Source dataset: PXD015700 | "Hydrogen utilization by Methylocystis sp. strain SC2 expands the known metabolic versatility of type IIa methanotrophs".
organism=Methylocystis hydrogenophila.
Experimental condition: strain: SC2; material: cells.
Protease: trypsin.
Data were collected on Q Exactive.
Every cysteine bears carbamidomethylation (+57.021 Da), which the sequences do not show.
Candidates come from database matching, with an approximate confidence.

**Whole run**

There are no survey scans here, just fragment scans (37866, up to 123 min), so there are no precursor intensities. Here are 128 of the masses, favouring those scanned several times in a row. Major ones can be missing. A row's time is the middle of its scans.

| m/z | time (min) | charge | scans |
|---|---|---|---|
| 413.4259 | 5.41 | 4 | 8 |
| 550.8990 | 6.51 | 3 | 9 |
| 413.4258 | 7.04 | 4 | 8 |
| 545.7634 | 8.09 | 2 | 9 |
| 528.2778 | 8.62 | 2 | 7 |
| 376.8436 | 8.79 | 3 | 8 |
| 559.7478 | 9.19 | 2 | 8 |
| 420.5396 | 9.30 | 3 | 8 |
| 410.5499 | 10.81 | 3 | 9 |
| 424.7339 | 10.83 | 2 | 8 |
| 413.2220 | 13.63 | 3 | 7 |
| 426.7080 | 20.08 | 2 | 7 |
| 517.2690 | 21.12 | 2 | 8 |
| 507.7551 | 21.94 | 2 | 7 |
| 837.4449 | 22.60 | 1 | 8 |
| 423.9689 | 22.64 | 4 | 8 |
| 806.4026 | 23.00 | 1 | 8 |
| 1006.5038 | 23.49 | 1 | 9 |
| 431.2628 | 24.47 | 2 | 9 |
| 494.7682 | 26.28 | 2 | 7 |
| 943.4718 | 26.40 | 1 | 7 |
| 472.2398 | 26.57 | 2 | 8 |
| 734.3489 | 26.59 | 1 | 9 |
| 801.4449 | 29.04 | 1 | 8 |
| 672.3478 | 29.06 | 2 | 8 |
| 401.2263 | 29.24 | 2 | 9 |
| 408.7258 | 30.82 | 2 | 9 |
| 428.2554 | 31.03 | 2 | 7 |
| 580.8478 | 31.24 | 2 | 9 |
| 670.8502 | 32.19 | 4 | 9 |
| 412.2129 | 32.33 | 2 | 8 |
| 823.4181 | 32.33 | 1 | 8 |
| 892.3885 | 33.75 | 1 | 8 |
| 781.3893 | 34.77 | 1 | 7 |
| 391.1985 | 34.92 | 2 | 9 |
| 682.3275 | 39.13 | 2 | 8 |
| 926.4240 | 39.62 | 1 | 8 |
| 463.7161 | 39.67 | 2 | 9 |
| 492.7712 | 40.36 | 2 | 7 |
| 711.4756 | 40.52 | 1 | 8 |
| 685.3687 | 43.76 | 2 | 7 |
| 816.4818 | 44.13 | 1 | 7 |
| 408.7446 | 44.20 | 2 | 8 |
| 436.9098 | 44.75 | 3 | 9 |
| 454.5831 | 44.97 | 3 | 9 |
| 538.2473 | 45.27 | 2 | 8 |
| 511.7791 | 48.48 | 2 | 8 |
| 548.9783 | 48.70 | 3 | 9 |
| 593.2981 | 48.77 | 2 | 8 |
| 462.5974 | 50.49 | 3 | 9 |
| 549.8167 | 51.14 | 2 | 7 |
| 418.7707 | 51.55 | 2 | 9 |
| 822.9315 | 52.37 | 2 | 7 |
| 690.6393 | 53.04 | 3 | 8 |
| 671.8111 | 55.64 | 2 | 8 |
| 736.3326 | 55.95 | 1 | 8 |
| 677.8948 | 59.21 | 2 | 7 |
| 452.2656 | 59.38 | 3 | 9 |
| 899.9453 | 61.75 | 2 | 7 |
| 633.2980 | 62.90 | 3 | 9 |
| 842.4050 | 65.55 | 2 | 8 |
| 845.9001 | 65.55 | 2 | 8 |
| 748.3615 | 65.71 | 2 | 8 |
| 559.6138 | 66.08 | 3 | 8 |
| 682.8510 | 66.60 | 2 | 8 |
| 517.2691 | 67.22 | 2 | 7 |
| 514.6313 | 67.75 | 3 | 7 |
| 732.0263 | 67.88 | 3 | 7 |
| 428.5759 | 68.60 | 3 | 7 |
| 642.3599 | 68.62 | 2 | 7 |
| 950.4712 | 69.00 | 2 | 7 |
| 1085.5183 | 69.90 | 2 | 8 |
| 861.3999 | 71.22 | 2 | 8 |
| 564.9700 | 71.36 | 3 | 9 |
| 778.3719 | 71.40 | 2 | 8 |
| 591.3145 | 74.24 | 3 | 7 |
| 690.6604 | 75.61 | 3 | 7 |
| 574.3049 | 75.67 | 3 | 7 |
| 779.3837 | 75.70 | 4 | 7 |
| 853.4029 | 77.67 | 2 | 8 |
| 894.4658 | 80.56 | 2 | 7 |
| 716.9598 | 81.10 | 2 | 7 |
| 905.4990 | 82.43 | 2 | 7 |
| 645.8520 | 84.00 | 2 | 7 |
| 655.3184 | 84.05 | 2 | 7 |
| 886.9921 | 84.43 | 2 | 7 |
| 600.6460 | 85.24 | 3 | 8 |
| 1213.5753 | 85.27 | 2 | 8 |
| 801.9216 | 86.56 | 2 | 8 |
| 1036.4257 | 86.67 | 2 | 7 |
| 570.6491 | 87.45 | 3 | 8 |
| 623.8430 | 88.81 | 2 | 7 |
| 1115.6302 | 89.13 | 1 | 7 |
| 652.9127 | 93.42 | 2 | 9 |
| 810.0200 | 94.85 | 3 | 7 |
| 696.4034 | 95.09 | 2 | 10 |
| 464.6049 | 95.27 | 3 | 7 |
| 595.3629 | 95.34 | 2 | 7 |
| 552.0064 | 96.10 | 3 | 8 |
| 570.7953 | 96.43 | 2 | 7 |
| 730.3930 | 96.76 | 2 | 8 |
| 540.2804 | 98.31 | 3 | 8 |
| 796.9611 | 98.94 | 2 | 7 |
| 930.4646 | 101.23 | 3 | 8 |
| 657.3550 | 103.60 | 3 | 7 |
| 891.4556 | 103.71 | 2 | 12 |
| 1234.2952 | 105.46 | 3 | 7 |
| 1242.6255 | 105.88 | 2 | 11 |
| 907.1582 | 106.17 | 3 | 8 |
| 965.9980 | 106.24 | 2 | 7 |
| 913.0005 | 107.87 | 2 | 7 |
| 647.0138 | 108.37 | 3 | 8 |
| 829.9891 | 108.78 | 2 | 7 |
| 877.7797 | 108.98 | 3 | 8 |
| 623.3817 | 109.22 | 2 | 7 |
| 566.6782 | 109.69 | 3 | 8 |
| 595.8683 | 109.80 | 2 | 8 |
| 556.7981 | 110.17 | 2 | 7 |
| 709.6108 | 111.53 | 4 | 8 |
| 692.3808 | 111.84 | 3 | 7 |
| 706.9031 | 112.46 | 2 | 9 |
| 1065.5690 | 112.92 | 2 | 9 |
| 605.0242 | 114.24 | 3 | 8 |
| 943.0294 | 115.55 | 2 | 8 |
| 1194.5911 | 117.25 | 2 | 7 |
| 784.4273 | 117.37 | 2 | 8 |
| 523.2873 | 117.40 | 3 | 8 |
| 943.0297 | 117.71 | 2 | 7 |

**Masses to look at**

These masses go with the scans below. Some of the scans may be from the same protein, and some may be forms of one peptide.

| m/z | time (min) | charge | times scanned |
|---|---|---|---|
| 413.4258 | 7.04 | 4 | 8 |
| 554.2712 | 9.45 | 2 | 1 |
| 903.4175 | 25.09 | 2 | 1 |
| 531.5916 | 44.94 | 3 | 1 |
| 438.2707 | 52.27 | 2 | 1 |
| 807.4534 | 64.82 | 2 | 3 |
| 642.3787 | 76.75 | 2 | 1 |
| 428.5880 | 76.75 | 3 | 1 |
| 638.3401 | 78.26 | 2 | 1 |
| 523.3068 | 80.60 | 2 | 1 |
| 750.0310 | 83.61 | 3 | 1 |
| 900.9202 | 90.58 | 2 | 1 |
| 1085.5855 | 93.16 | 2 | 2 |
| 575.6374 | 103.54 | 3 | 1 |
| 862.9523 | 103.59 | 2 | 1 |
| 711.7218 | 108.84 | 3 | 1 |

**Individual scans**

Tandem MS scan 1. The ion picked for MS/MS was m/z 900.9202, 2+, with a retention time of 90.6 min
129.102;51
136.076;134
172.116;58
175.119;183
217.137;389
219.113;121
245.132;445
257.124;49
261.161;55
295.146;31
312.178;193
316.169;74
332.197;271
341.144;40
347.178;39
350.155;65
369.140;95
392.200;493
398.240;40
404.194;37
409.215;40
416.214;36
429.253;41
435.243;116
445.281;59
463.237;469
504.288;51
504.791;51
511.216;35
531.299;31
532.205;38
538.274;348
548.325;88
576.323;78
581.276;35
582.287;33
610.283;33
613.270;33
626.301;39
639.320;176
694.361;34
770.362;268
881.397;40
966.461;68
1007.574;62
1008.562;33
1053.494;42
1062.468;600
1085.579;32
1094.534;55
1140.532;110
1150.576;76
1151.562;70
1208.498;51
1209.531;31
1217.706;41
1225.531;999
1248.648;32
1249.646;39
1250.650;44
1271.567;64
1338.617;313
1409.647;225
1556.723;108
Best match: no peptide assigned

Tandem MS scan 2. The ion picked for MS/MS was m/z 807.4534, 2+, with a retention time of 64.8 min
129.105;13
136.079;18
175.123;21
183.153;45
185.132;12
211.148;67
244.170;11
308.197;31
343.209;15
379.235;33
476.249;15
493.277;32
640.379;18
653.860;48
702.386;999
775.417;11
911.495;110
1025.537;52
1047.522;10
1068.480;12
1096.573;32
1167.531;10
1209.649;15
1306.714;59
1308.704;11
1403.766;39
Best match: PLPPLANPSSPVTPAR
Match probability: 0.99
Peak assignments:
129.105;13 ?
136.079;18 ?
175.123;21 ?
183.153;45 ?
185.132;12 ?
211.148;67 ?
244.170;11 ?
308.197;31 b3
343.209;15 y3
379.235;33 internal PPLA
476.249;15 ?
493.277;32 internal PPLAN
640.379;18 y6
653.860;48 y13++
702.386;999 y14++
775.417;11 ?
911.495;110 y9
1025.537;52 y10
1047.522;10 ?
1068.480;12 ?
1096.573;32 y11
1167.531;10 ?
1209.649;15 y12
1306.714;59 y13
1308.704;11 ?
1403.766;39 y14

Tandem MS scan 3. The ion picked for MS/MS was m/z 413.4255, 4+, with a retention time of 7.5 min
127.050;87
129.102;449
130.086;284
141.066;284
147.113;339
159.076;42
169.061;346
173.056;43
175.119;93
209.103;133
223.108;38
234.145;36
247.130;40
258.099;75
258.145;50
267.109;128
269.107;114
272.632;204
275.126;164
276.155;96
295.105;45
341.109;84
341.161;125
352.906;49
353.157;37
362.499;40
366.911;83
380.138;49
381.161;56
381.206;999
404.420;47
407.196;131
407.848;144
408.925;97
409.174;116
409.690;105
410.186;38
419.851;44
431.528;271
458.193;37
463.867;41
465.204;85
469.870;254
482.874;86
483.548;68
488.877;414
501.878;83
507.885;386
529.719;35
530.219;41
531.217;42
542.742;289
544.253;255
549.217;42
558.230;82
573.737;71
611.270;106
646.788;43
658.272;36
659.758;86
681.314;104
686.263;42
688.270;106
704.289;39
Best match: no confident match

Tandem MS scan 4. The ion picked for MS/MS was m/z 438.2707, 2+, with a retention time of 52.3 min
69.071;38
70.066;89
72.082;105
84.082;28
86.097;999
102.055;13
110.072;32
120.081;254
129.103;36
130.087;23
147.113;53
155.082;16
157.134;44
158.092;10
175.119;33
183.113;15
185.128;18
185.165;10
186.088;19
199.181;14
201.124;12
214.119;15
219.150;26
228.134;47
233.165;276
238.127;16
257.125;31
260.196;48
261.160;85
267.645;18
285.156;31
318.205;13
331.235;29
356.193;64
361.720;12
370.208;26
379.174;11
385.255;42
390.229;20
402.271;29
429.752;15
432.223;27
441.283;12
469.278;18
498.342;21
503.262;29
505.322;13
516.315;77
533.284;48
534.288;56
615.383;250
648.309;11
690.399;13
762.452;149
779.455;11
Best match: IFVNAAIK
Match probability: 0.99
Peak assignments:
69.071;38 ?
70.066;89 ?
72.082;105 Imm-V
84.082;28 Imm-K-NH3
86.097;999 Imm-L/I
102.055;13 ?
110.072;32 ?
120.081;254 Imm-F
129.103;36 y1-H2O
130.087;23 y1-NH3
147.113;53 y1
155.082;16 ?
157.134;44 internal AI-CO
158.092;10 internal NA-CO
175.119;33 ?
183.113;15 ?
185.128;18 internal AI
185.165;10 ?
186.088;19 internal NA
199.181;14 ?
201.124;12 ?
214.119;15 internal VN
219.150;26 ?
228.134;47 ?
233.165;276 a2
238.127;16 ?
257.125;31 internal NAA
260.196;48 y2
261.160;85 b2
267.645;18 ?
285.156;31 internal VNA
318.205;13 ?
331.235;29 y3
356.193;64 internal VNAA
361.720;12 ?
370.208;26 internal NAAI
379.174;11 ?
385.255;42 ?
390.229;20 ?
402.271;29 y4
429.752;15 ?
432.223;27 internal FVNA
441.283;12 ?
469.278;18 ?
498.342;21 ?
503.262;29 ?
505.322;13 ?
516.315;77 y5
533.284;48 ?
534.288;56 ?
615.383;250 y6
648.309;11 ?
690.399;13 ?
762.452;149 y7
779.455;11 ?

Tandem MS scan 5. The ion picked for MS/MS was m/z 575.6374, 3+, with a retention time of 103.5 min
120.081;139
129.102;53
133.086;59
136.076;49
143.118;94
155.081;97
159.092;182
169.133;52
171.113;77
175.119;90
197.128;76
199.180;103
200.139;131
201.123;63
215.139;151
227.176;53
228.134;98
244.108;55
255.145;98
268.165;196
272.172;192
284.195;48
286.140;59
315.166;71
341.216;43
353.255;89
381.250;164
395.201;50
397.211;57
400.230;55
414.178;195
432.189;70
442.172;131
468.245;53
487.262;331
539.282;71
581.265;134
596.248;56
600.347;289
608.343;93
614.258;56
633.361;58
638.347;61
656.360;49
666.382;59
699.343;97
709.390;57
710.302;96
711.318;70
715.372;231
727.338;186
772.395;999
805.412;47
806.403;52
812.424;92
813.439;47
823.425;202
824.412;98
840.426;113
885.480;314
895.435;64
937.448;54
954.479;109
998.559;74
Best match: unknown

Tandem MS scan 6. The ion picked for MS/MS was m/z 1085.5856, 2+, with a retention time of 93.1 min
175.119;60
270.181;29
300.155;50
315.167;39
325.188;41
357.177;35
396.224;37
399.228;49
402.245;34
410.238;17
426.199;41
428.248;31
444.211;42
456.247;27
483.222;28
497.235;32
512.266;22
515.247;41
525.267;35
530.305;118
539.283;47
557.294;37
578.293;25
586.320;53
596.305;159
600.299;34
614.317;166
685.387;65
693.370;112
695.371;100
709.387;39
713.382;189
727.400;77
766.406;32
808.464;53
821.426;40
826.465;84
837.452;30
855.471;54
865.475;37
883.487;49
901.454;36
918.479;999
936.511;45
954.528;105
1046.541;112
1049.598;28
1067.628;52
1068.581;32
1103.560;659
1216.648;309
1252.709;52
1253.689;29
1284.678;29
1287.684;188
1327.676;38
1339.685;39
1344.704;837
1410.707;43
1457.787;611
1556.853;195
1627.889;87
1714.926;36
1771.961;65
Best match: no reliable match

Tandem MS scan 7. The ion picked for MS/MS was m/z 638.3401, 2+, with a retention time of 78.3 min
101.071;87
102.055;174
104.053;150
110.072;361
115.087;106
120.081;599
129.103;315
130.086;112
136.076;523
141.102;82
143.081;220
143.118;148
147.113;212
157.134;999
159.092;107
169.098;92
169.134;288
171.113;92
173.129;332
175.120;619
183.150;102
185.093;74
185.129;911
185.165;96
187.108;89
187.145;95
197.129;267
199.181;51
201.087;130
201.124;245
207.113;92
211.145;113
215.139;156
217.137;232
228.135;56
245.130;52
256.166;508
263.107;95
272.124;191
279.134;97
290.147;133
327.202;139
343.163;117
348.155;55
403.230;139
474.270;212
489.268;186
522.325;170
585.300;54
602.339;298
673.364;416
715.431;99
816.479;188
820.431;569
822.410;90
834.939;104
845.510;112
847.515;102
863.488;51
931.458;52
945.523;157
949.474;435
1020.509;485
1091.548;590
Best match: ALAAEFAQALDR
Match probability: 0.99
Peak assignments:
101.071;87 Imm-Q
102.055;174 Imm-E
104.053;150 ?
110.072;361 ?
115.087;106 internal AA-CO
120.081;599 Imm-F
129.103;315 ?
130.086;112 ?
136.076;523 ?
141.102;82 ?
143.081;220 internal AA
143.118;148 ?
147.113;212 ?
157.134;999 a2
159.092;107 ?
169.098;92 ?
169.134;288 ?
171.113;92 ?
173.129;332 ?
175.120;619 y1
183.150;102 ?
185.093;74 ?
185.129;911 b2
185.165;96 ?
187.108;89 ?
187.145;95 ?
197.129;267 ?
199.181;51 ?
201.087;130 internal AE
201.124;245 ?
207.113;92 ?
211.145;113 ?
215.139;156 ?
217.137;232 ?
228.135;56 ?
245.130;52 ?
256.166;508 b3
263.107;95 ?
272.124;191 internal AAE
279.134;97 ?
290.147;133 y2
327.202;139 b4
343.163;117 ?
348.155;55 internal AEF
403.230;139 y3
474.270;212 y4
489.268;186 ?
522.325;170 ?
585.300;54 b6-H2O
602.339;298 ?
673.364;416 y6
715.431;99 ?
816.479;188 ?
820.431;569 y7
822.410;90 ?
834.939;104 ?
845.510;112 ?
847.515;102 ?
863.488;51 ?
931.458;52 y8-H2O
945.523;157 ?
949.474;435 y8
1020.509;485 y9
1091.548;590 y10

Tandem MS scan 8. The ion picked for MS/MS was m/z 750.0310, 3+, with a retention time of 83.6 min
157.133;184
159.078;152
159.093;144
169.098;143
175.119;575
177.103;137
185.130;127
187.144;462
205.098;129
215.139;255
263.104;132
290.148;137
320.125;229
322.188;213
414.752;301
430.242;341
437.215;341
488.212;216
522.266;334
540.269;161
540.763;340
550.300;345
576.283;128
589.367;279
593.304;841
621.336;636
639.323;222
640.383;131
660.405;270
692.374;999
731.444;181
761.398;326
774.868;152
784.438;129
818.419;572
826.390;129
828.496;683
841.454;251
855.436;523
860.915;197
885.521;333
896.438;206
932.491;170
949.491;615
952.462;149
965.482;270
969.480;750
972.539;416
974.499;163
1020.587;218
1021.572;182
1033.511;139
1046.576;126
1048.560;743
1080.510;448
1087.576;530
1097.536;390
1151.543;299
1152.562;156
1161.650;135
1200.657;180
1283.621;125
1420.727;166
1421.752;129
Best match: LAHAEAPAGFDAQNYAALFDR
Match probability: 0.99
Peak assignments:
157.133;184 a2
159.078;152 ?
159.093;144 ?
169.098;143 internal AP
175.119;575 y1
177.103;137 internal GF-CO
185.130;127 b2
187.144;462 ?
205.098;129 internal GF
215.139;255 ?
263.104;132 internal FD
290.148;137 y2
320.125;229 internal GFD
322.188;213 b3
414.752;301 ?
430.242;341 ?
437.215;341 y3
488.212;216 internal PAGFD
522.266;334 b5
540.269;161 y9-H2O++
540.763;340 b11++
550.300;345 y4
576.283;128 b12++
589.367;279 ?
593.304;841 b6
621.336;636 y5
639.323;222 ?
640.383;131 ?
660.405;270 ?
692.374;999 y6
731.444;181 ?
761.398;326 b8
774.868;152 ?
784.438;129 ?
818.419;572 b9
826.390;129 ?
828.496;683 ?
841.454;251 ?
855.436;523 y7
860.915;197 ?
885.521;333 ?
896.438;206 ?
932.491;170 ?
949.491;615 ?
952.462;149 y8-NH3
965.482;270 b10
969.480;750 y8
972.539;416 ?
974.499;163 ?
1020.587;218 ?
1021.572;182 ?
1033.511;139 ?
1046.576;126 ?
1048.560;743 ?
1080.510;448 b11
1087.576;530 ?
1097.536;390 y9
1151.543;299 b12
1152.562;156 ?
1161.650;135 ?
1200.657;180 ?
1283.621;125 y11
1420.727;166 ?
1421.752;129 ?

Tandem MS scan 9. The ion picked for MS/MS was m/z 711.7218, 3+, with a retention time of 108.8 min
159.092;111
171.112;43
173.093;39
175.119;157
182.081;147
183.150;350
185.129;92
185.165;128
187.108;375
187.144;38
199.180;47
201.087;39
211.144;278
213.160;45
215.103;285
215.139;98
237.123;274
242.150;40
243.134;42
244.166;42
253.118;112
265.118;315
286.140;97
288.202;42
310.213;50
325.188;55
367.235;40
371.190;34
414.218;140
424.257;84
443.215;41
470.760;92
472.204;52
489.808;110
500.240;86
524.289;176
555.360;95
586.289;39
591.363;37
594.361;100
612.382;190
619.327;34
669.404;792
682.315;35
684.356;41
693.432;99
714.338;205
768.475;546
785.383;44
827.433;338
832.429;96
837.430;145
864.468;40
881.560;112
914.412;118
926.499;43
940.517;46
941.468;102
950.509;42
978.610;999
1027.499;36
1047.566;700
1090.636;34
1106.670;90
Best match: DVADALEAELQPLVGGPLVAR
Match probability: 0.99
Peak assignments:
159.092;111 ?
171.112;43 internal VA
173.093;39 internal EA-CO
175.119;157 y1
182.081;147 ?
183.150;350 internal PL-CO
185.129;92 internal AL
185.165;128 internal LV-CO
187.108;375 a2
187.144;38 ?
199.180;47 ?
201.087;39 internal EA
211.144;278 internal PL
213.160;45 internal LV
215.103;285 b2
215.139;98 internal LE-CO
237.123;274 ?
242.150;40 internal LQ
243.134;42 internal LE
244.166;42 ?
253.118;112 ?
265.118;315 ?
286.140;97 b3
288.202;42 ?
310.213;50 internal PLV
325.188;55 internal GGPL
367.235;40 internal PLVG
371.190;34 internal ELQ
414.218;140 ?
424.257;84 internal PLVGG
443.215;41 internal LEAE
470.760;92 ?
472.204;52 b5
489.808;110 y10++
500.240;86 ?
524.289;176 ?
555.360;95 y5
586.289;39 ?
591.363;37 ?
594.361;100 ?
612.382;190 y6
619.327;34 ?
669.404;792 y7
682.315;35 ?
684.356;41 ?
693.432;99 ?
714.338;205 b7
768.475;546 y8
785.383;44 ?
827.433;338 ?
832.429;96 ?
837.430;145 ?
864.468;40 ?
881.560;112 y9
914.412;118 b9
926.499;43 ?
940.517;46 ?
941.468;102 ?
950.509;42 ?
978.610;999 y10
1027.499;36 b10
1047.566;700 ?
1090.636;34 ?
1106.670;90 y11

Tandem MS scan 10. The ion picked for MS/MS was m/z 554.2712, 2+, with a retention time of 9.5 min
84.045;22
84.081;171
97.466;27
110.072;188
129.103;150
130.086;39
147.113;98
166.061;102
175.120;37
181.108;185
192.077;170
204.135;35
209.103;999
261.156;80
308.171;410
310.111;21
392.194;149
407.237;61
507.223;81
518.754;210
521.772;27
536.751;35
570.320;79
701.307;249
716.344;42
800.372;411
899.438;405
Best match: AHVVGHDMGGK
Match probability: 0.99
Peak assignments:
84.045;22 ?
84.081;171 Imm-K-NH3
97.466;27 ?
110.072;188 Imm-H
129.103;150 y1-H2O
130.086;39 y1-NH3
147.113;98 y1
166.061;102 ?
175.120;37 ?
181.108;185 a2
192.077;170 ?
204.135;35 y2
209.103;999 b2
261.156;80 y3
308.171;410 b3
310.111;21 ?
392.194;149 y4
407.237;61 b4
507.223;81 y5
518.754;210 y10++
521.772;27 ?
536.751;35 ?
570.320;79 ?
701.307;249 y7
716.344;42 b7
800.372;411 y8
899.438;405 y9

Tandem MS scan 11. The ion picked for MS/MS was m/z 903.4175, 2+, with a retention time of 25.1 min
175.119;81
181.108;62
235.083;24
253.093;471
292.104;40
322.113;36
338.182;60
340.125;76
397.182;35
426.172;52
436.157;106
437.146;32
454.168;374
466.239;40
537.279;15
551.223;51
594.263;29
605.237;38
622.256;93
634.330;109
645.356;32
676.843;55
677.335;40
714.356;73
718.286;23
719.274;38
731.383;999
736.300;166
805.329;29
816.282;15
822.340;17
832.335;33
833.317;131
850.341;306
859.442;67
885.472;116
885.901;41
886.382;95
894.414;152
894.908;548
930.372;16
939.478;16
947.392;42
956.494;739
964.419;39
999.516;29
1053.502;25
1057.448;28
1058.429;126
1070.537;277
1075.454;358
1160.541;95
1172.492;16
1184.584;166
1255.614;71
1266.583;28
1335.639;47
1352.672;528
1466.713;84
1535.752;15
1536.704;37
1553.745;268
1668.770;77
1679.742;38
Best match: HDSNPANNPQPPAQYR
Match probability: 0.99
Peak assignments:
175.119;81 y1
181.108;62 ?
235.083;24 b2-H2O
253.093;471 b2
292.104;40 ?
322.113;36 b3-H2O
338.182;60 y2
340.125;76 b3
397.182;35 internal NPAN
426.172;52 a4
436.157;106 b4-H2O
437.146;32 ?
454.168;374 b4
466.239;40 y3
537.279;15 y4
551.223;51 b5
594.263;29 a6
605.237;38 b6-NH3
622.256;93 b6
634.330;109 y5
645.356;32 ?
676.843;55 y12++
677.335;40 ?
714.356;73 y6-NH3
718.286;23 b7-H2O
719.274;38 b7-NH3
731.383;999 y6
736.300;166 b7
805.329;29 ?
816.282;15 ?
822.340;17 ?
832.335;33 b8-H2O
833.317;131 b8-NH3
850.341;306 b8
859.442;67 y7
885.472;116 ?
885.901;41 ?
886.382;95 ?
894.414;152 precursor-H2O++
894.908;548 precursor-NH3++
930.372;16 b9-NH3
939.478;16 ?
947.392;42 b9
956.494;739 y8
964.419;39 ?
999.516;29 ?
1053.502;25 y9-NH3
1057.448;28 b10-H2O
1058.429;126 b10-NH3
1070.537;277 y9
1075.454;358 b10
1160.541;95 ?
1172.492;16 ?
1184.584;166 y10
1255.614;71 y11
1266.583;28 ?
1335.639;47 y12-NH3
1352.672;528 y12
1466.713;84 y13
1535.752;15 ?
1536.704;37 y14-NH3
1553.745;268 y14
1668.770;77 y15
1679.742;38 ?

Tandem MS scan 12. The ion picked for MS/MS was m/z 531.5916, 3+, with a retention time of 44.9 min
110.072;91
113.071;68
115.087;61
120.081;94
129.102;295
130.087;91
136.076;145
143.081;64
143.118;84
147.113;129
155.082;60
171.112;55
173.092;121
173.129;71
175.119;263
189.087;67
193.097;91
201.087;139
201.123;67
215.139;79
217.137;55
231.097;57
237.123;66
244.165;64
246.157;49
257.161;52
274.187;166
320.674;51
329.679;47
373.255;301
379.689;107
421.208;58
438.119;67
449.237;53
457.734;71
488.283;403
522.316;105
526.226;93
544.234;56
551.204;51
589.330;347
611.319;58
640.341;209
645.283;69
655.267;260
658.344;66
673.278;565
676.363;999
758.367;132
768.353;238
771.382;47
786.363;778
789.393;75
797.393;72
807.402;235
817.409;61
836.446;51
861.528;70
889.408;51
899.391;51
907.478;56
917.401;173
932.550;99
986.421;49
Best match: EEREELMSTDVVR
Match probability: 0.99
Peak assignments:
110.072;91 ?
113.071;68 ?
115.087;61 ?
120.081;94 ?
129.102;295 ?
130.087;91 ?
136.076;145 ?
143.081;64 ?
143.118;84 ?
147.113;129 ?
155.082;60 ?
171.112;55 ?
173.092;121 ?
173.129;71 ?
175.119;263 y1
189.087;67 internal ST
193.097;91 ?
201.087;139 ?
201.123;67 ?
215.139;79 ?
217.137;55 ?
231.097;57 a2
237.123;66 ?
244.165;64 ?
246.157;49 ?
257.161;52 y2-NH3
274.187;166 y2
320.674;51 ?
329.679;47 y6-H2O++
373.255;301 y3
379.689;107 ?
421.208;58 ?
438.119;67 ?
449.237;53 ?
457.734;71 ?
488.283;403 y4
522.316;105 ?
526.226;93 b4-H2O
544.234;56 b4
551.204;51 ?
589.330;347 y5
611.319;58 ?
640.341;209 ?
645.283;69 a5
655.267;260 b5-H2O
658.344;66 ?
673.278;565 b5
676.363;999 y6
758.367;132 a6
768.353;238 b6-H2O
771.382;47 ?
786.363;778 b6
789.393;75 y7-H2O
797.393;72 ?
807.402;235 y7
817.409;61 ?
836.446;51 ?
861.528;70 ?
889.408;51 a7
899.391;51 b7-H2O
907.478;56 ?
917.401;173 b7
932.550;99 ?
986.421;49 b8-H2O

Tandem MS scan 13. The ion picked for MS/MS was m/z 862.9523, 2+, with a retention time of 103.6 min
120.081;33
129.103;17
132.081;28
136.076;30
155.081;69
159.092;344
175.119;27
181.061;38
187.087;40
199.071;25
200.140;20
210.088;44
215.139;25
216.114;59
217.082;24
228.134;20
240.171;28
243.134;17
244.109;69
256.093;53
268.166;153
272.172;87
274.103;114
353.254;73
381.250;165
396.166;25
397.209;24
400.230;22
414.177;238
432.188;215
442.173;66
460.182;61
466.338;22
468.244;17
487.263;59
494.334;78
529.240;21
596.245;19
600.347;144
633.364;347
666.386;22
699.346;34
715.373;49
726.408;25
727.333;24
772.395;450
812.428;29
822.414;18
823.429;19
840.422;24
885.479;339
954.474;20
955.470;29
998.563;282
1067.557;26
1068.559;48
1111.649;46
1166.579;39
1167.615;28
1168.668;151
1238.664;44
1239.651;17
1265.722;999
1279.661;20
Best match: unknown

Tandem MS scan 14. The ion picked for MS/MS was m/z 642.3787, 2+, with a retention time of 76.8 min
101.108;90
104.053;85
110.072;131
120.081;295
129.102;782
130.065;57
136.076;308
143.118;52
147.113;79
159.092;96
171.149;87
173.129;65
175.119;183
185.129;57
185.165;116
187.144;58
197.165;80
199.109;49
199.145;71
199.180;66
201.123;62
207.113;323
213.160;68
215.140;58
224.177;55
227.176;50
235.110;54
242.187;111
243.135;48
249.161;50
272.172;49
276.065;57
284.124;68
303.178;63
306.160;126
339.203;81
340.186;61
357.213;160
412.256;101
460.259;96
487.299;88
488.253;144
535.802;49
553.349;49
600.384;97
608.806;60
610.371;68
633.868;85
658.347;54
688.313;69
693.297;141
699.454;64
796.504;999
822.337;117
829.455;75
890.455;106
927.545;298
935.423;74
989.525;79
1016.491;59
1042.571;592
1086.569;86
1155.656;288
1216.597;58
Best match: KLDMPVLAIAGR
Match probability: 0.99
Peak assignments:
101.108;90 a1
104.053;85 Imm-M
110.072;131 ?
120.081;295 ?
129.102;782 ?
130.065;57 ?
136.076;308 ?
143.118;52 ?
147.113;79 ?
159.092;96 ?
171.149;87 ?
173.129;65 ?
175.119;183 y1
185.129;57 internal LA
185.165;116 internal VL-CO
187.144;58 ?
197.165;80 ?
199.109;49 ?
199.145;71 ?
199.180;66 ?
201.123;62 ?
207.113;323 ?
213.160;68 internal VL
215.140;58 ?
224.177;55 b2-H2O
227.176;50 ?
235.110;54 ?
242.187;111 b2
243.135;48 ?
249.161;50 ?
272.172;49 ?
276.065;57 ?
284.124;68 ?
303.178;63 y3
306.160;126 ?
339.203;81 b3-H2O
340.186;61 b3-NH3
357.213;160 b3
412.256;101 ?
460.259;96 a4
487.299;88 y5
488.253;144 b4
535.802;49 ?
553.349;49 ?
600.384;97 y6
608.806;60 ?
610.371;68 ?
633.868;85 precursor-NH3++
658.347;54 ?
688.313;69 ?
693.297;141 ?
699.454;64 y7
796.504;999 y8
822.337;117 ?
829.455;75 ?
890.455;106 ?
927.545;298 y9
935.423;74 ?
989.525;79 ?
1016.491;59 ?
1042.571;592 y10
1086.569;86 ?
1155.656;288 y11
1216.597;58 ?

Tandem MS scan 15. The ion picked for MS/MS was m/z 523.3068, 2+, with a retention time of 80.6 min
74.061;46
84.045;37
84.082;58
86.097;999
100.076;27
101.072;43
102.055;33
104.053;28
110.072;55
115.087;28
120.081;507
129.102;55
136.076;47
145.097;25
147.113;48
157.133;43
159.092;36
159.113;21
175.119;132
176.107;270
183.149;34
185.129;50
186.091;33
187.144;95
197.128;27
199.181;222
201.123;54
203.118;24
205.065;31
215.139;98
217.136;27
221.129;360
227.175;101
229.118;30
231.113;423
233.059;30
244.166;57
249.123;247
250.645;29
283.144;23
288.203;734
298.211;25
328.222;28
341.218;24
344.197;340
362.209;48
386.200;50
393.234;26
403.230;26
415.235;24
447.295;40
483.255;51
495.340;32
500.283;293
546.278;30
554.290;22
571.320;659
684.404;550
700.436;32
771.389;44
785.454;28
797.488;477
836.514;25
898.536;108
Best match: FTLIAPDLR
Match probability: 0.99
Peak assignments:
74.061;46 Imm-T
84.045;37 ?
84.082;58 ?
86.097;999 Imm-L/I
100.076;27 ?
101.072;43 ?
102.055;33 ?
104.053;28 ?
110.072;55 ?
115.087;28 ?
120.081;507 Imm-F
129.102;55 ?
136.076;47 ?
145.097;25 ?
147.113;48 ?
157.133;43 internal IA-CO
159.092;36 ?
159.113;21 ?
175.119;132 y1
176.107;270 ?
183.149;34 ?
185.129;50 internal IA
186.091;33 ?
187.144;95 internal TL-CO
197.128;27 internal TL-H2O
199.181;222 internal LI-CO
201.123;54 internal DL-CO
203.118;24 ?
205.065;31 ?
215.139;98 internal TL
217.136;27 ?
221.129;360 a2
227.175;101 internal LI
229.118;30 internal DL
231.113;423 b2-H2O
233.059;30 ?
244.166;57 ?
249.123;247 b2
250.645;29 y4++
283.144;23 ?
288.203;734 y2
298.211;25 internal LIA
328.222;28 internal TLI
341.218;24 ?
344.197;340 b3-H2O
362.209;48 b3
386.200;50 y3-NH3
393.234;26 ?
403.230;26 y3
415.235;24 ?
447.295;40 ?
483.255;51 y4-NH3
495.340;32 ?
500.283;293 y4
546.278;30 ?
554.290;22 y5-NH3
571.320;659 y5
684.404;550 y6
700.436;32 ?
771.389;44 ?
785.454;28 ?
797.488;477 y7
836.514;25 ?
898.536;108 y8

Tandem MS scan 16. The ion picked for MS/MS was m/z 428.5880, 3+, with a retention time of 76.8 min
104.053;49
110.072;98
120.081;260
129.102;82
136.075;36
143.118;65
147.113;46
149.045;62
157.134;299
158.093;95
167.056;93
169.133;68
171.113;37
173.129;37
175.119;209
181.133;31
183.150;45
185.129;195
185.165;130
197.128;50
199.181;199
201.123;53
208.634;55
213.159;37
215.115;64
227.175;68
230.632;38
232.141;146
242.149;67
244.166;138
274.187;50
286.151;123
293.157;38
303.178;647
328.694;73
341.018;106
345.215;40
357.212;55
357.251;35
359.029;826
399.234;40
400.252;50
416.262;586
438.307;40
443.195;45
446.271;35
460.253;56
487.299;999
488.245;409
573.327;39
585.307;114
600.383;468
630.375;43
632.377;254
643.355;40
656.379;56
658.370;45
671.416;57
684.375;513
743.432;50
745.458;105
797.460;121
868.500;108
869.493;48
Same neutral mass as scan 14, in a different charge state and at about the same time. Recurring here: scan 14's b3, y1, y3, y5 and y6.
Best match: KLDMPVLAIAGR
Match probability: 0.99
Peak assignments:
104.053;49 Imm-M
110.072;98 ?
120.081;260 ?
129.102;82 ?
136.075;36 ?
143.118;65 ?
147.113;46 ?
149.045;62 ?
157.134;299 internal LA-CO
158.093;95 y1-NH3
167.056;93 ?
169.133;68 internal PV-CO
171.113;37 ?
173.129;37 ?
175.119;209 y1
181.133;31 ?
183.150;45 ?
185.129;195 internal LA
185.165;130 internal VL-CO
197.128;50 internal PV
199.181;199 ?
201.123;53 ?
208.634;55 y4++
213.159;37 internal VL
215.115;64 y2-NH3
227.175;68 ?
230.632;38 ?
232.141;146 y2
242.149;67 internal IAG
244.166;138 ?
274.187;50 ?
286.151;123 y3-NH3
293.157;38 b5++
303.178;647 y3
328.694;73 ?
341.018;106 ?
345.215;40 ?
357.212;55 b3
357.251;35 ?
359.029;826 ?
399.234;40 b7++
400.252;50 ?
416.262;586 y4
438.307;40 ?
443.195;45 internal DMPV
446.271;35 ?
460.253;56 ?
487.299;999 y5
488.245;409 ?
573.327;39 ?
585.307;114 b5
600.383;468 y6
630.375;43 ?
632.377;254 ?
643.355;40 ?
656.379;56 a6
658.370;45 ?
671.416;57 ?
684.375;513 b6
743.432;50 ?
745.458;105 ?
797.460;121 b7
868.500;108 b8
869.493;48 ?

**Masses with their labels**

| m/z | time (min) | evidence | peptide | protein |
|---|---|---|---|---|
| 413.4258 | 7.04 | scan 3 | unlabelled | - |
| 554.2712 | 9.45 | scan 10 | AHVVGHDMGGK | Alpha/beta hydrolase (A0ABX6EG19) |
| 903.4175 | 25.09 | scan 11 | HDSNPANNPQPPAQYR | Uncharacterized protein (A0A3G8M698) |
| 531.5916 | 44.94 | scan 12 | EEREELMSTDVVR | Penicillin-insensitive murein endopeptidase (A0A3G8M7E7) |
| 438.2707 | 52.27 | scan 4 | IFVNAAIK | Penicillin-insensitive murein endopeptidase (A0A3G8M7E7) |
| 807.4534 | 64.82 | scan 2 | PLPPLANPSSPVTPAR | Penicillin-insensitive murein endopeptidase (A0A3G8M7E7) |
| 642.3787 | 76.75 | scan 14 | KLDMPVLAIAGR | Alpha/beta hydrolase (A0ABX6EG19) |
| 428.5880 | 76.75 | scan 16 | KLDMPVLAIAGR | Alpha/beta hydrolase (A0ABX6EG19) |
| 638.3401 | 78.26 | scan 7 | ALAAEFAQALDR | addB |
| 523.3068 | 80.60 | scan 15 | FTLIAPDLR | Alpha/beta hydrolase (A0ABX6EG19) |
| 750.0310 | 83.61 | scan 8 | LAHAEAPAGFDAQNYAALFDR | addB |
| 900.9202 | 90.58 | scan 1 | unlabelled | - |
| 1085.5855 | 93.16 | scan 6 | unlabelled | - |
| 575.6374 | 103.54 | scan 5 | unlabelled | - |
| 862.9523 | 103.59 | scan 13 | unlabelled | - |
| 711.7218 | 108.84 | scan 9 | DVADALEAELQPLVGGPLVAR | Uncharacterized protein (A0A3G8M698) |

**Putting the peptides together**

- Scans 2, 4 and 12: 3 peptides of Penicillin-insensitive murein endopeptidase (EHO51_14880, A0A3G8M7E7, Methylocystis rosea). These scans cover residues 47-62, 177-189 and 220-227 of its 318 residues.
- Scans 7 and 8: 2 peptides of Double-strand break repair protein AddB (addB, A0ABX6EG07, Methylocystis rosea). These scans cover residues 58-69 and 585-605 of its 1035 residues.
- Scans 9 and 11: 2 peptides of Uncharacterized protein (EHO51_12695, A0A3G8M698, Methylocystis rosea). These scans cover residues 102-122 and 126-141 of its 141 residues.
- Scans 10, 14, 15 and 16: 3 peptides of Alpha/beta hydrolase (F7D13_06630, A0ABX6EG19, Methylocystis rosea). These scans cover residues 96-104, 137-147 and 263-274 of its 322 residues.